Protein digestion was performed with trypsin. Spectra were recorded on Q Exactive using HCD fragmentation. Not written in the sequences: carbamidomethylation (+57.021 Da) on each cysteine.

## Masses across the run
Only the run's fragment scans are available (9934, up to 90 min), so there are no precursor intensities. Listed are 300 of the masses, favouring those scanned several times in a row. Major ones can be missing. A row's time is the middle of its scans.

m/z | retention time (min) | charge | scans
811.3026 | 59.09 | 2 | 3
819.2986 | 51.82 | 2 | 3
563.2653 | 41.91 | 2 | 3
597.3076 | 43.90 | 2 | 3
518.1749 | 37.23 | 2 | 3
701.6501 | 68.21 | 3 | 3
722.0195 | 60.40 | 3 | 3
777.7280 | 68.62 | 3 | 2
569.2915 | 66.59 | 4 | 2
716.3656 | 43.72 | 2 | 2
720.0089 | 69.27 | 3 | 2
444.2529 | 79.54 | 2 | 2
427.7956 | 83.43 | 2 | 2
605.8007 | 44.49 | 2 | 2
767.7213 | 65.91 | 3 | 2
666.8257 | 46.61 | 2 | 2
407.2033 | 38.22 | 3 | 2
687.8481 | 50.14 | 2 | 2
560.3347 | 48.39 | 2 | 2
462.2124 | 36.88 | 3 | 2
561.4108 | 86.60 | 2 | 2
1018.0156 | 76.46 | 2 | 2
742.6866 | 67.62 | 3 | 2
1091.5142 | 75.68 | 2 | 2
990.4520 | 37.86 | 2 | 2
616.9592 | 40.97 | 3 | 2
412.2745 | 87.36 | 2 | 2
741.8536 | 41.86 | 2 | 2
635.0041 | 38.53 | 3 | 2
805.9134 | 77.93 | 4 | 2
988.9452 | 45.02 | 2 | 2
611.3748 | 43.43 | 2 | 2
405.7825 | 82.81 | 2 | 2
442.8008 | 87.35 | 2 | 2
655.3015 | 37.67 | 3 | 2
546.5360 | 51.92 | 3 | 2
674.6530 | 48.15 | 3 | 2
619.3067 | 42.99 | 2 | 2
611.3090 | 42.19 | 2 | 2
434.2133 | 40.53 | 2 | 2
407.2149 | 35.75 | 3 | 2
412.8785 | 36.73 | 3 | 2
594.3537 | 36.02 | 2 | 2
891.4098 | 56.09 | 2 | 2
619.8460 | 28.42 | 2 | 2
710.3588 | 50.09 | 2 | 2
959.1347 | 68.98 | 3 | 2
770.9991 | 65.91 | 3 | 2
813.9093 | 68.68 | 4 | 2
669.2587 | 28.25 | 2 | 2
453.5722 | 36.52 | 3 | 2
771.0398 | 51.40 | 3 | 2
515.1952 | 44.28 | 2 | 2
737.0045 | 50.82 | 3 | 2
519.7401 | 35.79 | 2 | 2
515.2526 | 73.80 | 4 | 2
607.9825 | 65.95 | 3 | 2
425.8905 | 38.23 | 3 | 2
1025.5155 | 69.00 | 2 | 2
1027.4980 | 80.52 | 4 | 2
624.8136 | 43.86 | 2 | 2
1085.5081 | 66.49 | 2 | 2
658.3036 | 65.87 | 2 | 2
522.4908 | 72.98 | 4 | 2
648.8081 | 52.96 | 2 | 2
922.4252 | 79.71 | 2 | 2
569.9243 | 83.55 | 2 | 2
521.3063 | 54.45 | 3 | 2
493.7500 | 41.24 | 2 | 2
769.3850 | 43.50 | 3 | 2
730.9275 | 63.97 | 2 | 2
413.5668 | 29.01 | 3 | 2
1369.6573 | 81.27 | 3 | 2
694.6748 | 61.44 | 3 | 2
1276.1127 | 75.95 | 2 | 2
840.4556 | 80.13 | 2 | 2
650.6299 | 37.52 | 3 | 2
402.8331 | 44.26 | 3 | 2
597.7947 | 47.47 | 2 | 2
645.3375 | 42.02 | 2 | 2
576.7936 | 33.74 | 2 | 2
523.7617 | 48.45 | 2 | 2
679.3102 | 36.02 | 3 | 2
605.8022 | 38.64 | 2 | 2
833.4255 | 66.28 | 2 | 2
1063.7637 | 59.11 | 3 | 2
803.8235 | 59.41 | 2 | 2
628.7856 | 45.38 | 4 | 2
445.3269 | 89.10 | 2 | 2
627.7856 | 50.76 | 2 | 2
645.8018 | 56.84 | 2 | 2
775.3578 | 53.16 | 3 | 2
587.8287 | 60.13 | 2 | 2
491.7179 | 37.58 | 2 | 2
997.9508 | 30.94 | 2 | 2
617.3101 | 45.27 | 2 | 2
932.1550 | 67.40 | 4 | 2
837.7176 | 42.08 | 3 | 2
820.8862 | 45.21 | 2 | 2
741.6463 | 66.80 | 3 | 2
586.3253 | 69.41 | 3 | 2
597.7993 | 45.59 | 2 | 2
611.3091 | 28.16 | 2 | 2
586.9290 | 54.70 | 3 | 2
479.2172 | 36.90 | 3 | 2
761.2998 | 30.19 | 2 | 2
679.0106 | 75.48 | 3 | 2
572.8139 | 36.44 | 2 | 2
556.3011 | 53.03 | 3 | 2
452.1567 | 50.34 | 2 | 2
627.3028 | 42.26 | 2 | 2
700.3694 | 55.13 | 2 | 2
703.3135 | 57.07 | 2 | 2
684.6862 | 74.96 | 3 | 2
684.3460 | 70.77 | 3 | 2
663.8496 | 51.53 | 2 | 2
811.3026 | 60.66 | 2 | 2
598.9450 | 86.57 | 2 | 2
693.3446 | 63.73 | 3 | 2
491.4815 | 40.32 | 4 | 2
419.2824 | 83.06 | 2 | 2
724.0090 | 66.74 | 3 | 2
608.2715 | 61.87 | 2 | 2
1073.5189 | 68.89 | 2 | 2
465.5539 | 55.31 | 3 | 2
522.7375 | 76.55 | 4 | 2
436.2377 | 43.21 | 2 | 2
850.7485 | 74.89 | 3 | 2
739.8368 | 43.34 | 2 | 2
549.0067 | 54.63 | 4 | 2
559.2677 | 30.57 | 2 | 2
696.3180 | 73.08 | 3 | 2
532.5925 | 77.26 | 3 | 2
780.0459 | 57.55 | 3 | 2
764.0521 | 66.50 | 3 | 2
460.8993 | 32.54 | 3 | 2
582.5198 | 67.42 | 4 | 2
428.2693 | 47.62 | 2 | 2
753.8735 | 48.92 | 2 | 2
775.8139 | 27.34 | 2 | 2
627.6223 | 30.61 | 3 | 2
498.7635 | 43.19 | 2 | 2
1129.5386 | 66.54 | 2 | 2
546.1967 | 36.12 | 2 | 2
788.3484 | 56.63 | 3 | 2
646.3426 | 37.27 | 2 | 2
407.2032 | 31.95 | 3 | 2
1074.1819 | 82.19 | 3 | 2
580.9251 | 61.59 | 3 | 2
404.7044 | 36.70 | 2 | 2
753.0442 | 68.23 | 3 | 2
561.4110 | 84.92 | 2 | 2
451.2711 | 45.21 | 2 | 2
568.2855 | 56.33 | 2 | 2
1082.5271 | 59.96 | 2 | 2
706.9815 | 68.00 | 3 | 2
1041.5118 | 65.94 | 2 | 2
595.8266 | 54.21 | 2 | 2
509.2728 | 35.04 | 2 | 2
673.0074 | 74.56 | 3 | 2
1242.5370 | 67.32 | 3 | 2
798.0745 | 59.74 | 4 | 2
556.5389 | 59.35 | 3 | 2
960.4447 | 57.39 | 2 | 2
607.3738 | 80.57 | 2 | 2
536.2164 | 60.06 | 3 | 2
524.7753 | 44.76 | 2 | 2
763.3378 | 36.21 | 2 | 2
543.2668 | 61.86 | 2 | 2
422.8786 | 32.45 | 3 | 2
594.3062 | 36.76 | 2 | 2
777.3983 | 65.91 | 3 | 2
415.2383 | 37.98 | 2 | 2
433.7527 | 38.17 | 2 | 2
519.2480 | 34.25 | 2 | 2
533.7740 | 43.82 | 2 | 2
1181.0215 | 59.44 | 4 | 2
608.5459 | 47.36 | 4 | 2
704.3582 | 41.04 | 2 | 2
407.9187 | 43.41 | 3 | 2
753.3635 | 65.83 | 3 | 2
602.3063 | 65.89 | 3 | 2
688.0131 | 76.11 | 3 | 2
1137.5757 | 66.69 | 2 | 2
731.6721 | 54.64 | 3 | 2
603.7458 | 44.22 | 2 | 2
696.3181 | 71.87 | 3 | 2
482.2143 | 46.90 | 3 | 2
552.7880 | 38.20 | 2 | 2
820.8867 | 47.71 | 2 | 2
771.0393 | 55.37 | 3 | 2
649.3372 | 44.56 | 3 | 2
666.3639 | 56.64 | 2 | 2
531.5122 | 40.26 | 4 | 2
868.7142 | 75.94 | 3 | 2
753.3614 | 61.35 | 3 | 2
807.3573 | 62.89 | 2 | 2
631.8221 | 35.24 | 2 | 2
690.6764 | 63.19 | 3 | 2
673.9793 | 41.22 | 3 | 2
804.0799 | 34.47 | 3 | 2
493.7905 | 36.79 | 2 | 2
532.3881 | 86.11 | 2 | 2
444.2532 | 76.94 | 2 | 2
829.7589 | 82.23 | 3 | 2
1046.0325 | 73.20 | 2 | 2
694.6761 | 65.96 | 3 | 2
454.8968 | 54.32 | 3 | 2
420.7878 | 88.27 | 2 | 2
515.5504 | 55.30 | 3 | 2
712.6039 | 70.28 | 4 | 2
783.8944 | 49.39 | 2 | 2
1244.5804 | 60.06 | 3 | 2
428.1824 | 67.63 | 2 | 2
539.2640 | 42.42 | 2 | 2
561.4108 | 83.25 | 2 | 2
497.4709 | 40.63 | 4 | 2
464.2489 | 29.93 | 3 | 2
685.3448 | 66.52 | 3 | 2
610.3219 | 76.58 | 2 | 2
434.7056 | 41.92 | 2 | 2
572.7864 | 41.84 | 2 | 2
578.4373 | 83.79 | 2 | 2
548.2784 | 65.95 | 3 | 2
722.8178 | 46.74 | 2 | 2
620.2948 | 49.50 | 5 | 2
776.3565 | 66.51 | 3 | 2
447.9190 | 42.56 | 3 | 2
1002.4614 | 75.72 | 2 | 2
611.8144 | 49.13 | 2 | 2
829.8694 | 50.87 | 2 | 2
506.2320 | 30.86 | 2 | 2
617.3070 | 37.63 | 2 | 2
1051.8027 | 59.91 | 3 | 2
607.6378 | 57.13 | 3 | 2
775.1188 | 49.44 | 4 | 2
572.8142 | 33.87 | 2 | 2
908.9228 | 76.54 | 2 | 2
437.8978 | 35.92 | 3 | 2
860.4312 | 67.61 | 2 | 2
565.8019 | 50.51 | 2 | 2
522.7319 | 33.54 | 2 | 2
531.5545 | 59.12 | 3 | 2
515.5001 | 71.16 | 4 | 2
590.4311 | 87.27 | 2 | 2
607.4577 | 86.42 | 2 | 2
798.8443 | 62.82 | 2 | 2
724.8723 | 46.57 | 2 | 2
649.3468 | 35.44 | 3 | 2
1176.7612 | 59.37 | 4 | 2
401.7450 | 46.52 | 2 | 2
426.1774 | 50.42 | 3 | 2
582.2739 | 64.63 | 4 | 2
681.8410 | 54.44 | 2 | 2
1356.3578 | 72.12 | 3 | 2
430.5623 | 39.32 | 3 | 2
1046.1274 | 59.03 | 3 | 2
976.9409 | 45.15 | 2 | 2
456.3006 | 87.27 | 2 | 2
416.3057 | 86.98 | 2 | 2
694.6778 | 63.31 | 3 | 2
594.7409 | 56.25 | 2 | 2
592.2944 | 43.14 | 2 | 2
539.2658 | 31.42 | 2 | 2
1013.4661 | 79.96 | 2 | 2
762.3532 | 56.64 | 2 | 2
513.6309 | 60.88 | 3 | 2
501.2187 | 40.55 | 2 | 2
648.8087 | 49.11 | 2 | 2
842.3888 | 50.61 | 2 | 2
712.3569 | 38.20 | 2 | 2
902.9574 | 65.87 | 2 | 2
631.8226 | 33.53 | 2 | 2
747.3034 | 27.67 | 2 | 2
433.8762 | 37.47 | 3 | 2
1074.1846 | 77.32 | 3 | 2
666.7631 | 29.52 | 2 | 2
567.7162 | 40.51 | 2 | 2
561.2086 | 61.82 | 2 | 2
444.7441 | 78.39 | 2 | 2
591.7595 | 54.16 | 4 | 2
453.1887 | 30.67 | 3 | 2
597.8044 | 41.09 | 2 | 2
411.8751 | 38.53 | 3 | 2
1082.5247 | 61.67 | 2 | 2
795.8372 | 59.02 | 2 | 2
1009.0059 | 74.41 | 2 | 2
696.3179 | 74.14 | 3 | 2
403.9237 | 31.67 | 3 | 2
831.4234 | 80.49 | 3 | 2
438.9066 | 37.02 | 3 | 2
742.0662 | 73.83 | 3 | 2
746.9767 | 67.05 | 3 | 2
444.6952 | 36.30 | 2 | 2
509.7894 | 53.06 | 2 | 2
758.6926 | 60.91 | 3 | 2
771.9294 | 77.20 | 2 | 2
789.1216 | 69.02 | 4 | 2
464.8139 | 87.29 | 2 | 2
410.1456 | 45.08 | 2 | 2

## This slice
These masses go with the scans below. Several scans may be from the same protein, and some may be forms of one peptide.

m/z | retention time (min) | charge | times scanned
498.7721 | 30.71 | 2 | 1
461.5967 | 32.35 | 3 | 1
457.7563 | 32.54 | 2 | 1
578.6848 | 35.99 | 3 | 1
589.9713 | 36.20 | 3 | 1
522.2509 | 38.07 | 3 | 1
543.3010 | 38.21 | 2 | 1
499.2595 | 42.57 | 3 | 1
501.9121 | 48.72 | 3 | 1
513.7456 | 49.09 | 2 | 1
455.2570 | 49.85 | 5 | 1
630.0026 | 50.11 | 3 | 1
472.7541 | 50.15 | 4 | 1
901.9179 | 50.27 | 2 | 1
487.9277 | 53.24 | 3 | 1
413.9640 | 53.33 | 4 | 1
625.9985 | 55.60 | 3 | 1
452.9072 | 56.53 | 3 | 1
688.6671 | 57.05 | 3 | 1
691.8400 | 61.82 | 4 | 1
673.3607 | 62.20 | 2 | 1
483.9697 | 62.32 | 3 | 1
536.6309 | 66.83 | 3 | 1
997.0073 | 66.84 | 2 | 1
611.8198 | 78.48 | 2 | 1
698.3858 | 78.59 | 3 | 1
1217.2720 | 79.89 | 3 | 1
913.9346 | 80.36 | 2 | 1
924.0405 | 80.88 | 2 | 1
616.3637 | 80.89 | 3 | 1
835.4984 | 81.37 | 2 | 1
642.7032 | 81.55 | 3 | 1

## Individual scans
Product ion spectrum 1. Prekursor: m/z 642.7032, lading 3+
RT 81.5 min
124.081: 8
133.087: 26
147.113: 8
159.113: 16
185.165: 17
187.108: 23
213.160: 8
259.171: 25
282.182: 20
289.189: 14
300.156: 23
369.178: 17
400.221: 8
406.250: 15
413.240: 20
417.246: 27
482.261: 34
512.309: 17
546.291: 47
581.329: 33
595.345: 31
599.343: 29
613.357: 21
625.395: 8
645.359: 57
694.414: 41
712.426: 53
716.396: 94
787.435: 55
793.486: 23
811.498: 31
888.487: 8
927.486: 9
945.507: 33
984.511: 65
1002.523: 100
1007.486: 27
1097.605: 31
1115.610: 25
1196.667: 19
Peptide matches:
- VSLADLIVLGGTAAVEQAAK (prob. 0.99)
What each peak is: 147.11 -> y1 | 159.11 -> a2 | 185.17 -> internal IV-CO | 187.11 -> b2 | 213.16 -> internal IV | 282.18 -> b3-H2O | 289.19 -> y3 | 300.16 -> internal LAD | 400.22 -> y4-NH3 | 413.24 -> internal LADL | 417.25 -> y4 | 546.29 -> y5 | 581.33 -> b6-H2O | 599.34 -> b6 | 645.36 -> y6 | 694.41 -> b7-H2O | 712.43 -> b7 | 716.40 -> y7 | 787.44 -> y8 | 793.49 -> b8-H2O | 811.50 -> b8 | 888.49 -> y9 | 927.49 -> y10-H2O | 945.51 -> y10 | 984.51 -> y11-H2O | 1002.52 -> y11 | 1097.61 -> y12-H2O | 1115.61 -> y12 | 1196.67 -> y13-H2O

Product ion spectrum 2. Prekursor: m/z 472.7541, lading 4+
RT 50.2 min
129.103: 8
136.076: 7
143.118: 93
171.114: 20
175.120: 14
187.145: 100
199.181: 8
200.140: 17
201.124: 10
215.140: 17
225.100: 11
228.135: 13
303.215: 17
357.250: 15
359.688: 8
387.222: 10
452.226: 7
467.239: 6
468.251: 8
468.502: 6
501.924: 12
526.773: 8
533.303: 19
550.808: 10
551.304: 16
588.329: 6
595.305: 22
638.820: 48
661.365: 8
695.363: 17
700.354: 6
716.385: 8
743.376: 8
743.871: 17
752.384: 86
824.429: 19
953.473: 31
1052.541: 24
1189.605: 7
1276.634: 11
Peptide matches:
- GITINISHVEYQTEKR (prob. 0.99)
What each peak is: 136.08 -> Imm-Y | 143.12 -> a2 | 171.11 -> b2 | 175.12 -> y1 | 187.15 -> internal IT-CO | 200.14 -> internal IN-CO | 201.12 -> internal IS | 215.14 -> internal IT | 225.10 -> internal SH | 228.14 -> internal IN | 303.22 -> y2 | 452.23 -> internal NISH | 468.25 -> p-H2O^4 | 468.50 -> p-NH3^4 | 501.92 -> y12^3 | 526.77 -> y8^2 | 533.30 -> y4 | 595.31 -> y9^2 | 638.82 -> y10^2 | 661.37 -> y5 | 695.36 -> y11^2 | 743.38 -> y12-H2O^2 | 743.87 -> y12-NH3^2 | 752.38 -> y12^2 | 824.43 -> y6 | 953.47 -> y7 | 1052.54 -> y8 | 1189.61 -> y9 | 1276.63 -> y10

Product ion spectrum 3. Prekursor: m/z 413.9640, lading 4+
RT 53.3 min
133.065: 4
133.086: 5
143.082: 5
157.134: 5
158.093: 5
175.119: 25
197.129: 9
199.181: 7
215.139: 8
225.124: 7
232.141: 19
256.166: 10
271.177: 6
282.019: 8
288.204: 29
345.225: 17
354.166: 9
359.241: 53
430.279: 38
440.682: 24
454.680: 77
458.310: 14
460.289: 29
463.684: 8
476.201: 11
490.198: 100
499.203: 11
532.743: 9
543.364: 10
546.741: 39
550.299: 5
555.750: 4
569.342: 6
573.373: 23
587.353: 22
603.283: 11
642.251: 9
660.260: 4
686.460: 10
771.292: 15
Peptide matches:
- ESDRGDEHALLAALR (prob. 0.99)
What each peak is: 143.08 -> internal AA | 158.09 -> y1-NH3 | 175.12 -> y1 | 256.17 -> internal LAA | 271.18 -> y2-NH3 | 288.20 -> y2 | 359.24 -> y3 | 430.28 -> y4 | 454.68 -> b8-H2O^2 | 463.68 -> b8^2 | 490.20 -> b9-H2O^2 | 499.20 -> b9^2 | 543.36 -> y5 | 546.74 -> b10-H2O^2 | 555.75 -> b10^2 | 603.28 -> b11-H2O^2 | 642.25 -> b6-H2O | 660.26 -> b6 | 771.29 -> b7-H2O

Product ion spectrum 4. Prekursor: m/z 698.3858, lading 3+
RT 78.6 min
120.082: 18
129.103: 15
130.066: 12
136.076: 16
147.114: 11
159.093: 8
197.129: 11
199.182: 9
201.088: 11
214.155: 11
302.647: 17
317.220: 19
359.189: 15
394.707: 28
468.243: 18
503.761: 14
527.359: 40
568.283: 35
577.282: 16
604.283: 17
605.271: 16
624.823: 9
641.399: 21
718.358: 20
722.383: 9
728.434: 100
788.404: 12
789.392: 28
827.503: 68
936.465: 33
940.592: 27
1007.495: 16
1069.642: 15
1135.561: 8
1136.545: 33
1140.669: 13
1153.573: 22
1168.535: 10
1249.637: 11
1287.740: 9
Peptide matches:
- QLDGAHIAFAELVSNPIGLK (prob. 0.99)
What each peak is: 120.08 -> Imm-F | 129.10 -> y1-H2O | 147.11 -> y1 | 201.09 -> internal AE | 214.16 -> a2 | 302.65 -> b6-H2O^2 | 317.22 -> y3 | 359.19 -> b7-H2O^2 | 394.71 -> b8-H2O^2 | 468.24 -> b9-H2O^2 | 503.76 -> b10-H2O^2 | 527.36 -> y5 | 568.28 -> b11-H2O^2 | 604.28 -> b6-H2O | 605.27 -> b6-NH3 | 624.82 -> b12-H2O^2 | 641.40 -> y6 | 718.36 -> b7-NH3 | 728.43 -> y7 | 788.40 -> b8-H2O | 789.39 -> b8-NH3 | 827.50 -> y8 | 936.47 -> b9-NH3 | 940.59 -> y9 | 1007.50 -> b10-NH3 | 1135.56 -> b11-H2O | 1136.55 -> b11-NH3 | 1140.67 -> y11 | 1153.57 -> b11 | 1249.64 -> b12-NH3 | 1287.74 -> y12

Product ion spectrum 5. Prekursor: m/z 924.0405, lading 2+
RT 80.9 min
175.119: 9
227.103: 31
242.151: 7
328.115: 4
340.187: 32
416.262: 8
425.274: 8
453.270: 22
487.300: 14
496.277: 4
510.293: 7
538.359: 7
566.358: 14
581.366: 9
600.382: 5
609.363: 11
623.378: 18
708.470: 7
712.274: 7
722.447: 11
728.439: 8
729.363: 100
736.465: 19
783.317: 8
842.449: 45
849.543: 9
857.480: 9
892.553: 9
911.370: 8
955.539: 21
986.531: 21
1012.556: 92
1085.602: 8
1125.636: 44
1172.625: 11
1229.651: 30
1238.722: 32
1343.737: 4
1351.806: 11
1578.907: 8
Peptide matches:
- LGVPEILLGIIPGGGGTQR (prob. 0.90)
What each peak is: 175.12 -> y1 | 227.10 -> internal PE | 340.19 -> internal PEI | 453.27 -> internal PEIL | 496.28 -> b5 | 566.36 -> internal PEILL | 581.37 -> a6 | 609.36 -> b6 | 623.38 -> internal PEILLG | 722.45 -> b7 | 729.36 -> y8 | 842.45 -> y9 | 892.55 -> b9 | 955.54 -> y10 | 1012.56 -> y11 | 1125.64 -> y12 | 1238.72 -> y13 | 1351.81 -> y14

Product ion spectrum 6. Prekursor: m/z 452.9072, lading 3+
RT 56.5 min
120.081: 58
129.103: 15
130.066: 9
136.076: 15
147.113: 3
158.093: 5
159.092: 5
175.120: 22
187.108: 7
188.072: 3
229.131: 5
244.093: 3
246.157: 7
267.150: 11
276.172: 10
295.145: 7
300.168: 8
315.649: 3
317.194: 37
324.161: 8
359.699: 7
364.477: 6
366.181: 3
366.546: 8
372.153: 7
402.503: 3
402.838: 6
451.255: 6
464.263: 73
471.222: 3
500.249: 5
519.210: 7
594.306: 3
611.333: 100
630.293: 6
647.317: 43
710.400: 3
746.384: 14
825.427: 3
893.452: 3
Peptide matches:
- FKGAQDVFFAAR (prob. 0.98)
What each peak is: 120.08 -> Imm-F | 158.09 -> y1-NH3 | 175.12 -> y1 | 229.13 -> y2-NH3 | 244.09 -> internal QD | 246.16 -> y2 | 267.15 -> internal FF-CO | 276.17 -> b2 | 295.15 -> internal FF | 300.17 -> y3-NH3 | 315.65 -> b6-NH3^2 | 317.19 -> y3 | 324.16 -> b6^2 | 366.18 -> internal FFA | 372.15 -> internal GAQD | 464.26 -> y4 | 594.31 -> y5-NH3 | 611.33 -> y5 | 630.29 -> b6-NH3 | 647.32 -> b6 | 710.40 -> y6 | 746.38 -> b7 | 825.43 -> y7 | 893.45 -> b8

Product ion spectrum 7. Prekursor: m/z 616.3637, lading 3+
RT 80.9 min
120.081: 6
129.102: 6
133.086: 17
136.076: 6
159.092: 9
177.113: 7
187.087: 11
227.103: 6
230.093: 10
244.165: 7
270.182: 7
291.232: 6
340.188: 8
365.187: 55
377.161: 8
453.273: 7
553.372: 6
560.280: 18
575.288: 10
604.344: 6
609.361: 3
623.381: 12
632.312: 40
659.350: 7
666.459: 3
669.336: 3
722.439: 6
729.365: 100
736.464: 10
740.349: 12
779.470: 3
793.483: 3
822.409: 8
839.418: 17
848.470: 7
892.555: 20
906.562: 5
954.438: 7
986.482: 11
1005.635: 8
The same neutral mass as scan 5, at another charge and at about the same time. Shared peaks include scan 5's b6, b7, b9 and y8.
Peptide matches:
- LGVPEILLGIIPGGGGTQR (prob. 0.90)
What each peak is: 227.10 -> internal PE | 270.18 -> b3 | 340.19 -> internal PEI | 365.19 -> y8^2 | 453.27 -> internal PEIL | 575.29 -> y6 | 609.36 -> b6 | 623.38 -> internal PEILLG | 632.31 -> y7 | 722.44 -> b7 | 729.37 -> y8 | 892.56 -> b9 | 1005.64 -> b10

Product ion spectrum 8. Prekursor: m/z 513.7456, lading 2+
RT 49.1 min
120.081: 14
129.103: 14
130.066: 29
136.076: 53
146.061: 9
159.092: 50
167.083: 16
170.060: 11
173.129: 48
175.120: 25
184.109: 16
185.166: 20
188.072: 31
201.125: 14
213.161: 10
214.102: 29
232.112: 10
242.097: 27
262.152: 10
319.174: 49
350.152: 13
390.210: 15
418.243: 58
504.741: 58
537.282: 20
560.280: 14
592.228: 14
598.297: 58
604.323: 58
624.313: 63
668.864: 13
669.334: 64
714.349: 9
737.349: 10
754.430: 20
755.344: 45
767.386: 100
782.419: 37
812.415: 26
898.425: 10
Peptide matches:
- QMYWVGSR (prob. 0.99)
What each peak is: 136.08 -> Imm-Y | 159.09 -> Imm-W | 175.12 -> y1 | 232.11 -> a2 | 242.10 -> b2-H2O | 262.15 -> y2 | 319.17 -> y3 | 350.15 -> internal YW | 418.24 -> y4 | 504.74 -> p-H2O^2 | 592.23 -> b4-NH3 | 604.32 -> y5 | 767.39 -> y6 | 898.43 -> y7

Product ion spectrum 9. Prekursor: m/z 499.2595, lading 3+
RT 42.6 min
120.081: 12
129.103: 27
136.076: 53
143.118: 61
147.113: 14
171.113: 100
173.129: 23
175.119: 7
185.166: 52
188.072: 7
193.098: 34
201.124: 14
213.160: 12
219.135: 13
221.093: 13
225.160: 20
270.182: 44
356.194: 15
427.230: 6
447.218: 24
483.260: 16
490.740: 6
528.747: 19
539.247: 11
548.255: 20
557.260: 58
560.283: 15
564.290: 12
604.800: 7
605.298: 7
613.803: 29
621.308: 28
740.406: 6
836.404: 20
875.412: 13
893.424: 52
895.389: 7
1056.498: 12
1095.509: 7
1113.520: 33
Peptide matches:
- VAVIGYGSQGHAHSL (prob. 0.99)
What each peak is: 136.08 -> Imm-Y | 143.12 -> a2 | 171.11 -> b2 | 185.17 -> internal VI-CO | 193.10 -> internal GY-CO | 201.12 -> y2-H2O | 213.16 -> internal VI | 219.14 -> y2 | 221.09 -> internal GY | 270.18 -> b3 | 356.19 -> y3 | 427.23 -> y4 | 447.22 -> y9^2 | 528.75 -> y10^2 | 548.26 -> y11-H2O^2 | 557.26 -> y11^2 | 564.29 -> y5 | 604.80 -> y12-H2O^2 | 605.30 -> y12-H2O^2 13C | 613.80 -> y12^2 | 621.31 -> y6 | 836.40 -> y8 | 875.41 -> y9-H2O | 893.42 -> y9 | 1056.50 -> y10 | 1095.51 -> y11-H2O | 1113.52 -> y11

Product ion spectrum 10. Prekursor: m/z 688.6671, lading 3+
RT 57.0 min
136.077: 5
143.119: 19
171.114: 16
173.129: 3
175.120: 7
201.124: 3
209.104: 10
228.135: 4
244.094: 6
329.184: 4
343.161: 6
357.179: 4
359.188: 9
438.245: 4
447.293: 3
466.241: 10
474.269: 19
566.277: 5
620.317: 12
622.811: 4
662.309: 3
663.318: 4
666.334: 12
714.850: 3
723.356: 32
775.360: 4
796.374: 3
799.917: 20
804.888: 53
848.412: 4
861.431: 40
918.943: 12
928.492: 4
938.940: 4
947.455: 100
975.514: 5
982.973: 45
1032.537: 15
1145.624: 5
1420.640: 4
Peptide matches:
- VAGDLYNSLAERGEDAVER (prob. 0.90)
What each peak is: 136.08 -> Imm-Y | 143.12 -> a2 | 171.11 -> b2 | 173.13 -> internal SL-CO | 175.12 -> y1 | 201.12 -> internal SL | 228.14 -> b3 | 244.09 -> internal AGD | 343.16 -> b4 | 357.18 -> internal AGDL | 474.27 -> y4 | 566.28 -> y10^2 | 666.33 -> y12^2 | 723.36 -> y13^2 | 775.36 -> y7 | 796.37 -> y14-NH3^2 | 804.89 -> y14^2 | 861.43 -> y15^2 | 918.94 -> y16^2 | 938.94 -> y17-NH3^2 | 947.46 -> y17^2 | 982.97 -> y18^2
Probable co-eluting peptide: AHSGLPGPMALGNDLADKATK, 3+, precursor 688.69. Ions: 209.10 -> b2 | 447.29 -> y4 | 466.24 -> b5 | 620.32 -> b7 | 848.41 -> b9 | 975.51 -> y9 | 1032.54 -> b11 | 1145.62 -> y11

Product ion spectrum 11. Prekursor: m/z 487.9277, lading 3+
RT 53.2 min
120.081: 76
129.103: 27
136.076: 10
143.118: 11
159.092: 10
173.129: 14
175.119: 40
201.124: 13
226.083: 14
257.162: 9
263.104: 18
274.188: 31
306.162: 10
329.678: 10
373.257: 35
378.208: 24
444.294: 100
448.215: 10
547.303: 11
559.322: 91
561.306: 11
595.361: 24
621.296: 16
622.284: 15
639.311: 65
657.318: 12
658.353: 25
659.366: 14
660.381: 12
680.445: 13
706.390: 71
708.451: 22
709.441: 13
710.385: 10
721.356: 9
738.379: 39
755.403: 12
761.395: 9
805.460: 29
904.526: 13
Peptide matches:
- ENGEKVVFDAVVR (prob. 0.99)
What each peak is: 120.08 -> Imm-F | 175.12 -> y1 | 226.08 -> b2-H2O | 257.16 -> y2-NH3 | 263.10 -> internal FD | 274.19 -> y2 | 373.26 -> y3 | 444.29 -> y4 | 559.32 -> y5 | 639.31 -> b6-H2O | 657.32 -> b6 | 658.35 -> y12-NH3^2 | 706.39 -> y6 | 738.38 -> b7-H2O | 805.46 -> y7 | 904.53 -> y8

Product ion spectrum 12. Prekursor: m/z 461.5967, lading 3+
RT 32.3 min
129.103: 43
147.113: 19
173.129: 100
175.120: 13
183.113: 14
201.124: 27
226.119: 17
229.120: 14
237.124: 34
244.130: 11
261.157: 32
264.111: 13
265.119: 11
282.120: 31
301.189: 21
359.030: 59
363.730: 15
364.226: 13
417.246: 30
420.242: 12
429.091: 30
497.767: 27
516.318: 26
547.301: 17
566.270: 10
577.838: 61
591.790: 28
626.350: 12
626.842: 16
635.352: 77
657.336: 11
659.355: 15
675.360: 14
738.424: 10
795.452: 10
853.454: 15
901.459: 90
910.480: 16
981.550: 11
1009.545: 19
Peptide matches:
- IDSGRQPLVGVNK (prob. 0.99)
What each peak is: 129.10 -> y1-H2O | 147.11 -> y1 | 201.12 -> a2 | 229.12 -> b2 | 244.13 -> y2-NH3 | 261.16 -> y2 | 363.73 -> y7^2 | 417.25 -> y4 | 516.32 -> y5 | 577.84 -> y11^2 | 626.35 -> y12-H2O^2 | 626.84 -> y12-NH3^2 | 635.35 -> y12^2 | 657.34 -> b6

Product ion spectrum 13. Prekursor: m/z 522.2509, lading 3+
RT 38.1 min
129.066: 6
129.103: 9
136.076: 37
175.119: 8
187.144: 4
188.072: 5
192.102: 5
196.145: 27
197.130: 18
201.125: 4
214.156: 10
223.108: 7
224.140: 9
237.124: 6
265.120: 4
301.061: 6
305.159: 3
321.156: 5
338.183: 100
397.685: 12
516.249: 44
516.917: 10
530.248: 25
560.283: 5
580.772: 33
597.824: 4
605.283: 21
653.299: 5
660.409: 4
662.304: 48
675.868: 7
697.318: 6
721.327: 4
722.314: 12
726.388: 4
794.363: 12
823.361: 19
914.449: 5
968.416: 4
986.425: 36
Peptide matches:
- QIYTGYTERDYR (prob. 0.99)
What each peak is: 136.08 -> Imm-Y | 175.12 -> y1 | 214.16 -> a2 | 224.14 -> b2-H2O | 237.12 -> internal YT-CO | 265.12 -> internal YT | 305.16 -> y4^2 | 321.16 -> y2-NH3 | 338.18 -> y2 | 516.25 -> p-H2O^3 | 530.25 -> y8^2 | 580.77 -> y9^2 | 605.28 -> b10-H2O^2 | 653.30 -> y10-H2O^2 | 662.30 -> y10^2 | 721.33 -> y5-NH3

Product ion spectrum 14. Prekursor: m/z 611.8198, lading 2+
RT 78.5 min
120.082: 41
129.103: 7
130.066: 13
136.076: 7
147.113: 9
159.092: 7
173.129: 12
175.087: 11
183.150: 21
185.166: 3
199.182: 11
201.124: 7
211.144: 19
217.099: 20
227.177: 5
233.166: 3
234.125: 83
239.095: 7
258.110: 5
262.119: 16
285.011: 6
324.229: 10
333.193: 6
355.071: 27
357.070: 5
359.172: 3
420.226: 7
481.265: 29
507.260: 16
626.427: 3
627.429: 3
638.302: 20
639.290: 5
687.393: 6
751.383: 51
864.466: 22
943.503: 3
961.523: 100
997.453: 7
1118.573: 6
Peptide matches:
- NFPLLMSSWK (prob. 0.99)
What each peak is: 120.08 -> Imm-F | 129.10 -> y1-H2O | 147.11 -> y1 | 159.09 -> Imm-W | 183.15 -> internal PL-CO | 199.18 -> internal LL-CO | 211.14 -> internal PL | 227.18 -> internal LL | 234.13 -> a2 | 262.12 -> b2 | 324.23 -> internal PLL | 333.19 -> y2 | 359.17 -> b3 | 420.23 -> y3 | 481.27 -> y8^2 | 507.26 -> y4 | 638.30 -> y5 | 751.38 -> y6 | 864.47 -> y7 | 943.50 -> y8-H2O | 961.52 -> y8

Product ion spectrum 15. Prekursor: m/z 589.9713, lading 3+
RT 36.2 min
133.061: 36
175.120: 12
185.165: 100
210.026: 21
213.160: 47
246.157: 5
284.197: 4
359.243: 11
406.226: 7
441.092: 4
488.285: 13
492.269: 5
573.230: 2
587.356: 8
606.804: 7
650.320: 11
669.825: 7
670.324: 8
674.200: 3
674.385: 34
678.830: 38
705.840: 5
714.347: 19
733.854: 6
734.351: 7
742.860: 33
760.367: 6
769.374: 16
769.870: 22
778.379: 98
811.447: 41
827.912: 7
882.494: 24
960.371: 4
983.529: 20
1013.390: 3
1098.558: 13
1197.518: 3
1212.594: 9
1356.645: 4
Peptide matches:
- IVAGAGSNDTAHSVELAR (prob. 0.99)
What each peak is: 175.12 -> y1 | 185.17 -> a2 | 213.16 -> b2 | 246.16 -> y2 | 284.20 -> b3 | 359.24 -> y3 | 406.23 -> y7^2 | 488.29 -> y4 | 492.27 -> y9^2 | 587.36 -> y5 | 606.80 -> y11^2 | 650.32 -> y12^2 | 669.83 -> y13-H2O^2 | 670.32 -> y13-NH3^2 | 674.39 -> y6 | 678.83 -> y13^2 | 705.84 -> y14-NH3^2 | 714.35 -> y14^2 | 733.85 -> y15-H2O^2 | 734.35 -> y15-NH3^2 | 742.86 -> y15^2 | 769.37 -> y16-H2O^2 | 769.87 -> y16-NH3^2 | 778.38 -> y16^2 | 811.45 -> y7 | 827.91 -> y17^2 | 983.53 -> y9 | 1098.56 -> y10 | 1212.59 -> y11 | 1356.65 -> y13

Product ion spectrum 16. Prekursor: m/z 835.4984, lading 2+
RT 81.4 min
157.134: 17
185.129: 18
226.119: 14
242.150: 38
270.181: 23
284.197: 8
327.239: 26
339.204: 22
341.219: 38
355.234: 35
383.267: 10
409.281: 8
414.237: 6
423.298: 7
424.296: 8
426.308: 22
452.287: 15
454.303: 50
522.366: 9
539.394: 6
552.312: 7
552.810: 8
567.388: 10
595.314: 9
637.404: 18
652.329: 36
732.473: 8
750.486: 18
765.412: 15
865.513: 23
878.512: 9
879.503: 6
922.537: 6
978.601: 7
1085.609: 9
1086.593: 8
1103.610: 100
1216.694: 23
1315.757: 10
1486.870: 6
Peptide matches:
- AIGLVLPQLLGKLDGY (prob. 0.99)
What each peak is: 157.13 -> a2 | 185.13 -> b2 | 226.12 -> internal PQ | 242.15 -> b3 | 270.18 -> internal GLV | 284.20 -> internal IGL | 327.24 -> a4 | 339.20 -> internal LPQ | 355.23 -> b4 | 383.27 -> internal IGLV | 414.24 -> internal GKLD | 423.30 -> internal LVLP | 426.31 -> a5 | 452.29 -> internal LPQL | 454.30 -> b5 | 539.39 -> a6 | 552.31 -> y10^2 | 552.81 -> y10^2 13C | 567.39 -> b6 | 595.31 -> y5 | 637.40 -> internal PQLLGK | 652.33 -> y6 | 765.41 -> y7 | 1085.61 -> y10-H2O | 1086.59 -> y10-NH3 | 1103.61 -> y10 | 1216.69 -> y11 | 1315.76 -> y12

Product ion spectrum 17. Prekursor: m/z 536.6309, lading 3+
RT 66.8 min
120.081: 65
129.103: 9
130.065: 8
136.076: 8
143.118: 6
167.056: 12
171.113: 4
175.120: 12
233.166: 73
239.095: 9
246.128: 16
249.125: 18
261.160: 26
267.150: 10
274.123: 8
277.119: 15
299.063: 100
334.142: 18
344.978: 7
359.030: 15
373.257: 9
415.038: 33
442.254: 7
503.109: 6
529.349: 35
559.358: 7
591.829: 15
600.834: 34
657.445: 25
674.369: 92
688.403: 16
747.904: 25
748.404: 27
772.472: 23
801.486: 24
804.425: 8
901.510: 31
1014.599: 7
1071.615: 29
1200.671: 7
Peptide matches:
- LFFEGLEDKGVVVR (prob. 0.99)
What each peak is: 120.08 -> Imm-F | 143.12 -> internal GL-CO | 171.11 -> internal GL | 175.12 -> y1 | 233.17 -> a2 | 249.13 -> internal FE-CO | 261.16 -> b2 | 277.12 -> internal FE | 334.14 -> internal FEG | 373.26 -> y3 | 442.25 -> y8-H2O^2 | 529.35 -> y5 | 591.83 -> y11-H2O^2 | 600.83 -> y11^2 | 657.45 -> y6 | 674.37 -> y12^2 | 747.90 -> y13^2 | 748.40 -> y13^2 13C | 772.47 -> y7 | 901.51 -> y8 | 1014.60 -> y9 | 1071.62 -> y10 | 1200.67 -> y11

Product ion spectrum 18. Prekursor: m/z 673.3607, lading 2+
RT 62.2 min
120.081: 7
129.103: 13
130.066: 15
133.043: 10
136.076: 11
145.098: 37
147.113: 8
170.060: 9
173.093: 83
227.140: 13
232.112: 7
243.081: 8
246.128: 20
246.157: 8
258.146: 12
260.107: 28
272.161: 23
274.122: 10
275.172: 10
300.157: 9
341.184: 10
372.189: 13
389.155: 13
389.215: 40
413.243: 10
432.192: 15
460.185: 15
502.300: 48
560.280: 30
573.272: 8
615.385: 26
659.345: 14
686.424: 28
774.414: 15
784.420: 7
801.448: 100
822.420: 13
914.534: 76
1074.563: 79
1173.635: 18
Peptide matches:
- TAVCIDAILNQK (prob. 0.99)
What each peak is: 129.10 -> y1-H2O | 133.04 -> Imm-C(cam) | 145.10 -> a2 | 147.11 -> y1 | 173.09 -> b2 | 232.11 -> internal VC-CO | 246.13 -> internal CI-CO | 258.15 -> y2-NH3 | 260.11 -> internal VC | 272.16 -> b3 | 274.12 -> internal CI | 275.17 -> y2 | 300.16 -> internal IDA | 372.19 -> y3-NH3 | 389.22 -> y3 | 413.24 -> internal IDAI | 432.19 -> b4 | 460.19 -> internal CIDA | 502.30 -> y4 | 615.39 -> y5 | 686.42 -> y6 | 784.42 -> y7-NH3 | 801.45 -> y7 | 914.53 -> y8 | 1074.56 -> y9 | 1173.64 -> y10

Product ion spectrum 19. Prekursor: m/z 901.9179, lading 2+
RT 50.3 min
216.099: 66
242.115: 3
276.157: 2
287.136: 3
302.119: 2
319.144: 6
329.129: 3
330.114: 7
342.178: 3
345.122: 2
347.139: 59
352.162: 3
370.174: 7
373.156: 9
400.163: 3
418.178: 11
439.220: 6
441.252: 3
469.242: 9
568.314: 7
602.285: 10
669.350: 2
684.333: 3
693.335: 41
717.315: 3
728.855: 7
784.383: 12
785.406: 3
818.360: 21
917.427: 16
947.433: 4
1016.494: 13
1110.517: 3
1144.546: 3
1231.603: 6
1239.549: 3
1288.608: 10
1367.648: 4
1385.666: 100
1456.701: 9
Peptide matches:
- TNMAPGSQVVTDYYEK (prob. 0.99)
What each peak is: 216.10 -> b2 | 242.12 -> internal PGS | 276.16 -> y2 | 319.14 -> a3 | 329.13 -> b3-H2O | 330.11 -> b3-NH3 | 347.14 -> b3 | 370.17 -> internal PGSQ | 400.16 -> b4-H2O | 418.18 -> b4 | 439.22 -> y3 | 469.24 -> internal PGSQV | 568.31 -> internal PGSQVV | 602.29 -> y4 | 684.33 -> y12-H2O^2 | 693.34 -> y12^2 | 717.32 -> y5 | 728.86 -> y13^2 | 818.36 -> y6 | 917.43 -> y7 | 1016.49 -> y8 | 1144.55 -> y9 | 1231.60 -> y10 | 1288.61 -> y11 | 1367.65 -> y12-H2O | 1385.67 -> y12 | 1456.70 -> y13

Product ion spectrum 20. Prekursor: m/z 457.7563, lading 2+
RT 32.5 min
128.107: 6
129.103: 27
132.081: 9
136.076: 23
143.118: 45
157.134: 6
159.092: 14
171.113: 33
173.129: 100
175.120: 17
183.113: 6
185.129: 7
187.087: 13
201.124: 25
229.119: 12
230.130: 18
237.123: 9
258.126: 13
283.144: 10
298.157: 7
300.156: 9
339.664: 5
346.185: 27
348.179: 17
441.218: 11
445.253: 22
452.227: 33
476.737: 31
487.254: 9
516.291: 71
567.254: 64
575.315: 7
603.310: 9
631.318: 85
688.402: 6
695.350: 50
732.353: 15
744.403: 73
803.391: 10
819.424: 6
Peptide matches:
- AVIDAVGNR (prob. 0.90)
What each peak is: 143.12 -> a2 | 171.11 -> b2 | 175.12 -> y1 | 300.16 -> internal IDA | 346.19 -> y3 | 445.25 -> y4 | 516.29 -> y5 | 631.32 -> y6 | 744.40 -> y7

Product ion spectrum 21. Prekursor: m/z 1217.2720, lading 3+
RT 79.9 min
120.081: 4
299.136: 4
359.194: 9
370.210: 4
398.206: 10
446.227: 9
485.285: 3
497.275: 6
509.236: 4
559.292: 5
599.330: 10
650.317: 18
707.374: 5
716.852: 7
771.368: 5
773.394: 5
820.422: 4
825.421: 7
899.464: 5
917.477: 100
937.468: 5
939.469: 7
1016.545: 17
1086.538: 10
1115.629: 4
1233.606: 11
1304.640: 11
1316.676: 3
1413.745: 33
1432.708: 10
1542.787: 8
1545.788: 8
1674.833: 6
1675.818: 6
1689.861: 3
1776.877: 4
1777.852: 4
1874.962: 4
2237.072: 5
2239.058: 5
Peptide matches:
- TLNRNPENFFAQIEQASFEPSNVVPGIGFSPDK (prob. 0.99)
What each peak is: 120.08 -> Imm-F | 299.14 -> internal PSN | 359.19 -> y3 | 398.21 -> internal PSNV | 446.23 -> y4 | 485.29 -> b4 | 497.28 -> internal PSNVV | 559.29 -> internal PGIGFS | 599.33 -> b5 | 650.32 -> y6 | 707.37 -> y14^2 | 716.85 -> b12^2 | 773.39 -> b13^2 | 820.42 -> y8 | 825.42 -> b7 | 899.46 -> y9-H2O | 917.48 -> y9 | 937.47 -> b16^2 | 939.47 -> b8 | 1016.55 -> y10 | 1086.54 -> b9 | 1233.61 -> b10 | 1304.64 -> b11 | 1413.75 -> y14 | 1432.71 -> b12 | 1542.79 -> y15 | 1545.79 -> b13 | 1674.83 -> b14 | 1689.86 -> y16 | 1776.88 -> y17 | 2237.07 -> b19

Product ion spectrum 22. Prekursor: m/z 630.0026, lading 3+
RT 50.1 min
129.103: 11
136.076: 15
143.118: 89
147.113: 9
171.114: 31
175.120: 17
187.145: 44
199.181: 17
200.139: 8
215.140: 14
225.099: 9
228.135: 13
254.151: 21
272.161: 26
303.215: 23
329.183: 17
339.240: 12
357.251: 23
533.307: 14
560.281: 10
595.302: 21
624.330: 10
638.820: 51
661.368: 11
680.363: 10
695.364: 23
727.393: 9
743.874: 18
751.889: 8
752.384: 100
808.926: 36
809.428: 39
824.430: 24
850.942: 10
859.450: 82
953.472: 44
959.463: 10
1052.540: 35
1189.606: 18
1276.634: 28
The same neutral mass as scan 2, at another charge and at about the same time. Recurring here: scan 2's y7, y8, y9, y9^2, y10, y10^2, y11^2 and y12^2.
Peptide matches:
- GITINISHVEYQTEKR (prob. 0.99)
What each peak is: 136.08 -> Imm-Y | 143.12 -> a2 | 171.11 -> b2 | 175.12 -> y1 | 187.15 -> internal IT-CO | 200.14 -> internal IN-CO | 215.14 -> internal IT | 225.10 -> internal SH | 228.14 -> internal IN | 254.15 -> b3-H2O | 272.16 -> b3 | 303.22 -> y2 | 329.18 -> internal TIN | 533.31 -> y4 | 595.30 -> y9^2 | 624.33 -> p-NH3^3 | 638.82 -> y10^2 | 661.37 -> y5 | 695.36 -> y11^2 | 743.87 -> y12-NH3^2 | 752.38 -> y12^2 | 808.93 -> y13^2 | 809.43 -> y13^2 13C | 824.43 -> y6 | 850.94 -> y14-NH3^2 | 859.45 -> y14^2 | 953.47 -> y7 | 1052.54 -> y8 | 1189.61 -> y9 | 1276.63 -> y10

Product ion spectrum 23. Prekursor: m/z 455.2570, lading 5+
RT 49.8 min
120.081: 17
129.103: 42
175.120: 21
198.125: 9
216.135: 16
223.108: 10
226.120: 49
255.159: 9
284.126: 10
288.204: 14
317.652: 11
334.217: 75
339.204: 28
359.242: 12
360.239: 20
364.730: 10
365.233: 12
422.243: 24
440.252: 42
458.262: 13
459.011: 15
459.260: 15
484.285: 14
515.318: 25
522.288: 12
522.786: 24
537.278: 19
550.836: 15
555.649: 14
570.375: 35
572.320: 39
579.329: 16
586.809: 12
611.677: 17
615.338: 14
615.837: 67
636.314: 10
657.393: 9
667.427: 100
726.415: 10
Peptide matches:
- PQLTPADVHNVAFSKPPIGKR (prob. 0.99)
What each peak is: 120.08 -> Imm-F | 175.12 -> y1 | 198.13 -> a2 | 216.14 -> internal SK | 226.12 -> b2 | 284.13 -> internal PAD | 334.22 -> y6^2 | 339.20 -> b3 | 360.24 -> y3 | 422.24 -> b4-H2O | 440.25 -> b4 | 484.29 -> y13^3 | 515.32 -> y9^2 | 537.28 -> b10^2 | 550.84 -> y10^2 | 555.65 -> y15^3 | 570.38 -> y5 | 579.33 -> y16^3 | 586.81 -> b11^2 | 611.68 -> y17^3 | 657.39 -> y12^2 | 667.43 -> y6

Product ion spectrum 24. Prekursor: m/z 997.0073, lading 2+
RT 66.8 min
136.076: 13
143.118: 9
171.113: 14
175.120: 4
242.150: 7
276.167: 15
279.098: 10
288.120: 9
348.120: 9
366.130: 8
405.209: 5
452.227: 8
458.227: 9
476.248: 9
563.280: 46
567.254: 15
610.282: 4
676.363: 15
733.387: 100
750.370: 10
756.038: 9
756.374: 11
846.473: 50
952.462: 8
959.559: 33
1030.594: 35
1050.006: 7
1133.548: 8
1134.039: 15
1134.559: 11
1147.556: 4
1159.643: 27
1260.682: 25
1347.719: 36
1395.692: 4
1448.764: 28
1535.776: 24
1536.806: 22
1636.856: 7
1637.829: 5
Peptide matches:
- GIADTSTSTEALLGLSAETR (prob. 0.99)
What each peak is: 143.12 -> a2 | 171.11 -> b2 | 175.12 -> y1 | 242.15 -> b3 | 276.17 -> y2 | 288.12 -> internal ADT | 405.21 -> y3 | 458.23 -> b5 | 476.25 -> y4 | 563.28 -> y5 | 676.36 -> y6 | 733.39 -> y7 | 846.47 -> y8 | 959.56 -> y9 | 1030.59 -> y10 | 1147.56 -> b12 | 1159.64 -> y11 | 1260.68 -> y12 | 1347.72 -> y13 | 1448.76 -> y14 | 1636.86 -> y16

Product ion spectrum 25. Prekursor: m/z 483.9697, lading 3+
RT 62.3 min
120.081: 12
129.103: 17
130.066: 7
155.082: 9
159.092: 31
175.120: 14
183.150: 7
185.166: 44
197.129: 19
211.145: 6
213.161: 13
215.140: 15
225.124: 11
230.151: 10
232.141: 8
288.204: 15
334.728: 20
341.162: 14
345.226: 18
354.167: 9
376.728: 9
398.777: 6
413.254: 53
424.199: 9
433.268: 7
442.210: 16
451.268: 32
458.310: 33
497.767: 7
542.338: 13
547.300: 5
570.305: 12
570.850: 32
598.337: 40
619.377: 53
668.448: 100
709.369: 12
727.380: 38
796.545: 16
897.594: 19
Peptide matches:
- LVPGWTKPIIIGR (prob. 0.99)
What each peak is: 155.08 -> internal PG | 159.09 -> Imm-W | 175.12 -> y1 | 183.15 -> internal PI-CO | 185.17 -> a2 | 197.13 -> internal VP | 211.15 -> internal PI | 213.16 -> b2 | 230.15 -> internal TK | 232.14 -> y2 | 334.73 -> y6^2 | 341.16 -> internal PGW | 345.23 -> y3 | 398.78 -> y7^2 | 413.25 -> y11^3 | 442.21 -> internal PGWT | 458.31 -> y4 | 542.34 -> y9^2 | 570.31 -> internal PGWTK | 570.85 -> y10^2 | 619.38 -> y11^2 | 668.45 -> y6 | 796.55 -> y7 | 897.59 -> y8

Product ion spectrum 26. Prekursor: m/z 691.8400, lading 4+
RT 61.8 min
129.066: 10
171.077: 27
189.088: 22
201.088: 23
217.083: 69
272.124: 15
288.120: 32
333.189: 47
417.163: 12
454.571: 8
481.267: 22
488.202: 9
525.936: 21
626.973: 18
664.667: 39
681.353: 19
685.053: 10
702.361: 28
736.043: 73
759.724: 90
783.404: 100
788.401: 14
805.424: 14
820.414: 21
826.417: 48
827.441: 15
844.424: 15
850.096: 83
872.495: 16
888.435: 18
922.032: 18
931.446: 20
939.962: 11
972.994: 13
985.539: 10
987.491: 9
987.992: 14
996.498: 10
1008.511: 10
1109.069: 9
Peptide matches:
- TDAEAATLITSDVDERDRPFLDGTR (prob. 0.99)
What each peak is: 189.09 -> a2 | 201.09 -> internal AE | 217.08 -> b2 | 272.12 -> internal AEA | 288.12 -> b3 | 333.19 -> y3 | 417.16 -> b4 | 454.57 -> y11^3 | 481.27 -> y8^2 | 488.20 -> b5 | 525.94 -> y13^3 | 626.97 -> y16^3 | 664.67 -> y17^3 | 681.35 -> y11^2 | 702.36 -> y18^3 | 736.04 -> y19^3 | 759.72 -> y20^3 | 783.40 -> y21^3 | 788.40 -> y13^2 | 805.42 -> y7 | 826.42 -> y22^3 | 850.10 -> y23^3 | 888.44 -> y24^3 | 931.45 -> y16-NH3^2 | 939.96 -> y16^2 | 987.99 -> y17-NH3^2 | 996.50 -> y17^2

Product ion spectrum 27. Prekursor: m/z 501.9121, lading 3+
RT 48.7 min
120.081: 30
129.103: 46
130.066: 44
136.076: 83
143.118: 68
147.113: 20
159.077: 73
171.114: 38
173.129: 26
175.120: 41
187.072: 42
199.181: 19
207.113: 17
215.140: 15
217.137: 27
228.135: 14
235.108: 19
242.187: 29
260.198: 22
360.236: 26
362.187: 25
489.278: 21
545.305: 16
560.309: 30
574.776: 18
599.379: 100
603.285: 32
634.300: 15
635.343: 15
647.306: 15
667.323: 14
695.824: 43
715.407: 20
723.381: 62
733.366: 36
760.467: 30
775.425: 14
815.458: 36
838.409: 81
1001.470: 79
Peptide matches:
- LGGAGFYDYAEGKR (prob. 0.99)
What each peak is: 120.08 -> Imm-F | 136.08 -> Imm-Y | 143.12 -> a2 | 159.08 -> internal EG-CO | 171.11 -> b2 | 175.12 -> y1 | 187.07 -> internal EG | 207.11 -> internal YA-CO | 228.14 -> b3 | 235.11 -> internal YA | 360.24 -> y3 | 489.28 -> y4 | 574.78 -> y9^2 | 603.29 -> y10^2 | 695.82 -> y13^2 | 723.38 -> y6 | 838.41 -> y7 | 1001.47 -> y8

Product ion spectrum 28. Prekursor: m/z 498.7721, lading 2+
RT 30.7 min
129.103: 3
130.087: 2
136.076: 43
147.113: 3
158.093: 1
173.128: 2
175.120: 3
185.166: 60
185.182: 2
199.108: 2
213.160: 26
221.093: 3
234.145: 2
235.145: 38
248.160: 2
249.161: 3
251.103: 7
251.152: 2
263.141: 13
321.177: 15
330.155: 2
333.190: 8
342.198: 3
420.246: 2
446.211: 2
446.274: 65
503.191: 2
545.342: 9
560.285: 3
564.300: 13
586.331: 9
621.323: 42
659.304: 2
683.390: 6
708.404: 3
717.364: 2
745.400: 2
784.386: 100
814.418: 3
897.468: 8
Peptide matches:
- VLYGGSVSSK (prob. 0.99)
What each peak is: 129.10 -> y1-H2O | 130.09 -> y1-NH3 | 136.08 -> Imm-Y | 147.11 -> y1 | 185.17 -> a2 | 213.16 -> b2 | 221.09 -> internal YG | 234.15 -> y2 | 321.18 -> y3 | 420.25 -> y4 | 564.30 -> y6 | 621.32 -> y7 | 784.39 -> y8 | 897.47 -> y9

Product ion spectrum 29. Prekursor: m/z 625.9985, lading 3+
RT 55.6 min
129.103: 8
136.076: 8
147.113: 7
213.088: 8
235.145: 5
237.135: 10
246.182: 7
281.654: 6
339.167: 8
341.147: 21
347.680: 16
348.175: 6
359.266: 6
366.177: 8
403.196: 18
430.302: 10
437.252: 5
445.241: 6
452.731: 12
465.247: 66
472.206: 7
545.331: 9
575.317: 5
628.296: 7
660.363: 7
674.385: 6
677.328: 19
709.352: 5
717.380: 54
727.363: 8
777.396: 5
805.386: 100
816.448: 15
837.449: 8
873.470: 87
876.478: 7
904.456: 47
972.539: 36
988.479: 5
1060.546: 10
Peptide matches:
- HVEVPDQVVGVGDDALVK (prob. 0.99)
What each peak is: 129.10 -> y1-H2O | 147.11 -> y1 | 213.09 -> internal PD | 237.14 -> b2 | 246.18 -> y2 | 281.65 -> b5^2 | 339.17 -> b6^2 | 341.15 -> internal PDQ | 359.27 -> y3 | 366.18 -> b3 | 403.20 -> b7^2 | 430.30 -> y4 | 437.25 -> a4 | 452.73 -> b8^2 | 465.25 -> b4 | 545.33 -> y5 | 660.36 -> y6 | 677.33 -> b6 | 717.38 -> y7 | 777.40 -> a7 | 805.39 -> b7 | 816.45 -> y8 | 873.47 -> y9 | 904.46 -> b8 | 972.54 -> y10 | 1060.55 -> b10

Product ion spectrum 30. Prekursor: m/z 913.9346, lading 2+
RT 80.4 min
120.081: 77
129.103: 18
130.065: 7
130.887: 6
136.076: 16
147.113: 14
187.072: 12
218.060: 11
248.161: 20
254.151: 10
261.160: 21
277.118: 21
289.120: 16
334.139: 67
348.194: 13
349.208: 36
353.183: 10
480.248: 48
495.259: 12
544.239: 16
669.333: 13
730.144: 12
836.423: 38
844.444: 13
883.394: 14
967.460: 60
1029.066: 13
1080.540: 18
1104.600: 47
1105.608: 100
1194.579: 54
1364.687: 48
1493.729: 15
Peptide matches:
- DAFEGLNLMDQIMTTK (prob. 0.99)
What each peak is: 120.08 -> Imm-F | 129.10 -> y1-H2O | 147.11 -> y1 | 187.07 -> b2 | 248.16 -> y2 | 277.12 -> internal FE | 334.14 -> b3 | 349.21 -> y3 | 480.25 -> y4 | 836.42 -> y7 | 967.46 -> y8 | 1080.54 -> y9 | 1194.58 -> y10 | 1364.69 -> y12 | 1493.73 -> y13

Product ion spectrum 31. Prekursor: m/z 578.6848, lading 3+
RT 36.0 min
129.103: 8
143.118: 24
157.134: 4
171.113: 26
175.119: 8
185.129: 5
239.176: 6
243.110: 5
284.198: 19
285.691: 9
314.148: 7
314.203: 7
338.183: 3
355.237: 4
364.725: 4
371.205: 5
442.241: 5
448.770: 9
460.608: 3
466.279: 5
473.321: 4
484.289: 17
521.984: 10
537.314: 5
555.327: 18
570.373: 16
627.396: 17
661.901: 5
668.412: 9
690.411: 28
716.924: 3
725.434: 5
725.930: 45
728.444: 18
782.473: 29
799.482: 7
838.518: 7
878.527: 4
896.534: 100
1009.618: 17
Peptide matches:
- AVIAGGQKLPATGPAVKR (prob. 0.99)
What each peak is: 143.12 -> a2 | 157.13 -> internal IA-CO | 171.11 -> b2 | 175.12 -> y1 | 185.13 -> internal IA | 243.11 -> internal GGQ | 284.20 -> b3 | 285.69 -> y5^2 | 314.15 -> internal AGGQ | 314.20 -> y6^2 | 355.24 -> b4 | 364.73 -> y7^2 | 371.21 -> internal GGQK | 448.77 -> y9^2 | 473.32 -> y4 | 484.29 -> y15^3 | 521.98 -> y16^3 | 570.37 -> y5 | 627.40 -> y6 | 661.90 -> y13^2 | 690.41 -> y14^2 | 716.92 -> y15-H2O^2 | 725.43 -> b8 | 725.93 -> y15^2 | 728.44 -> y7 | 782.47 -> y16^2 | 799.48 -> y8 | 838.52 -> b9 | 878.53 -> y9-H2O | 896.53 -> y9 | 1009.62 -> y10

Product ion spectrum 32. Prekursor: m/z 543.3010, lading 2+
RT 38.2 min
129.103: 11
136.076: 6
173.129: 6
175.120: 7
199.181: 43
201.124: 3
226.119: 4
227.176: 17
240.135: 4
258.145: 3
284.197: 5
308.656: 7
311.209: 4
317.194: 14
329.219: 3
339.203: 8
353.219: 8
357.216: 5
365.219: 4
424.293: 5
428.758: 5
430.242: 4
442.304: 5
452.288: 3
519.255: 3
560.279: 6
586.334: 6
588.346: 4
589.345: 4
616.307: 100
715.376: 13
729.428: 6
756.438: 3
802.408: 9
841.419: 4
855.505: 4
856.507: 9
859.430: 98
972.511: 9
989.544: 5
Peptide matches:
- LLGSVPSDAAR (prob. 0.99)
What each peak is: 175.12 -> y1 | 199.18 -> a2 | 227.18 -> b2 | 240.14 -> internal LGS-H2O | 258.15 -> internal LGS | 284.20 -> b3 | 308.66 -> y6^2 | 317.19 -> y3 | 353.22 -> b4-H2O | 357.22 -> internal LGSV | 452.29 -> b5-H2O | 519.26 -> y5 | 616.31 -> y6 | 715.38 -> y7 | 802.41 -> y8 | 841.42 -> y9-H2O | 859.43 -> y9 | 972.51 -> y10

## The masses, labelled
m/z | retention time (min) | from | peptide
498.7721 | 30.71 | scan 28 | VLYGGSVSSK
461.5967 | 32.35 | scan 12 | IDSGRQPLVGVNK
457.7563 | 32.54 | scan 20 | AVIDAVGNR
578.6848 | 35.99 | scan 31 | AVIAGGQKLPATGPAVKR
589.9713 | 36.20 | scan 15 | IVAGAGSNDTAHSVELAR
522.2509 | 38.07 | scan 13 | QIYTGYTERDYR
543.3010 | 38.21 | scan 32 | LLGSVPSDAAR
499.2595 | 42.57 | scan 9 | VAVIGYGSQGHAHSL
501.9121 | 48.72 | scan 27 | LGGAGFYDYAEGKR
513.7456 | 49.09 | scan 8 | QMYWVGSR
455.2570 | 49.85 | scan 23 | PQLTPADVHNVAFSKPPIGKR
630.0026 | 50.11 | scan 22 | GITINISHVEYQTEKR
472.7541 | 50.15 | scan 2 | GITINISHVEYQTEKR
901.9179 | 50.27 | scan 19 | TNMAPGSQVVTDYYEK
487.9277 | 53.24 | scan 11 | ENGEKVVFDAVVR
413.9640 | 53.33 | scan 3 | ESDRGDEHALLAALR
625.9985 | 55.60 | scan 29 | HVEVPDQVVGVGDDALVK
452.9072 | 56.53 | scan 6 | FKGAQDVFFAAR
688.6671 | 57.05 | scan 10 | VAGDLYNSLAERGEDAVER
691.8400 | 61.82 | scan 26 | TDAEAATLITSDVDERDRPFLDGTR
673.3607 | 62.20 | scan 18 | TAVCIDAILNQK
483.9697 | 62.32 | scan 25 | LVPGWTKPIIIGR
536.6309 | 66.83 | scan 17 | LFFEGLEDKGVVVR
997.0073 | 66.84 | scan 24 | GIADTSTSTEALLGLSAETR
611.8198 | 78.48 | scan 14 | NFPLLMSSWK
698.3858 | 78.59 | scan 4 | QLDGAHIAFAELVSNPIGLK
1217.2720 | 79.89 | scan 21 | TLNRNPENFFAQIEQASFEPSNVVPGIGFSPDK
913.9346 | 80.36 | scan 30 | DAFEGLNLMDQIMTTK
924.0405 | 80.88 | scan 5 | LGVPEILLGIIPGGGGTQR
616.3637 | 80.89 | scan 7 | LGVPEILLGIIPGGGGTQR
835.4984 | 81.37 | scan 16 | AIGLVLPQLLGKLDGY
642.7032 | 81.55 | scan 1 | VSLADLIVLGGTAAVEQAAK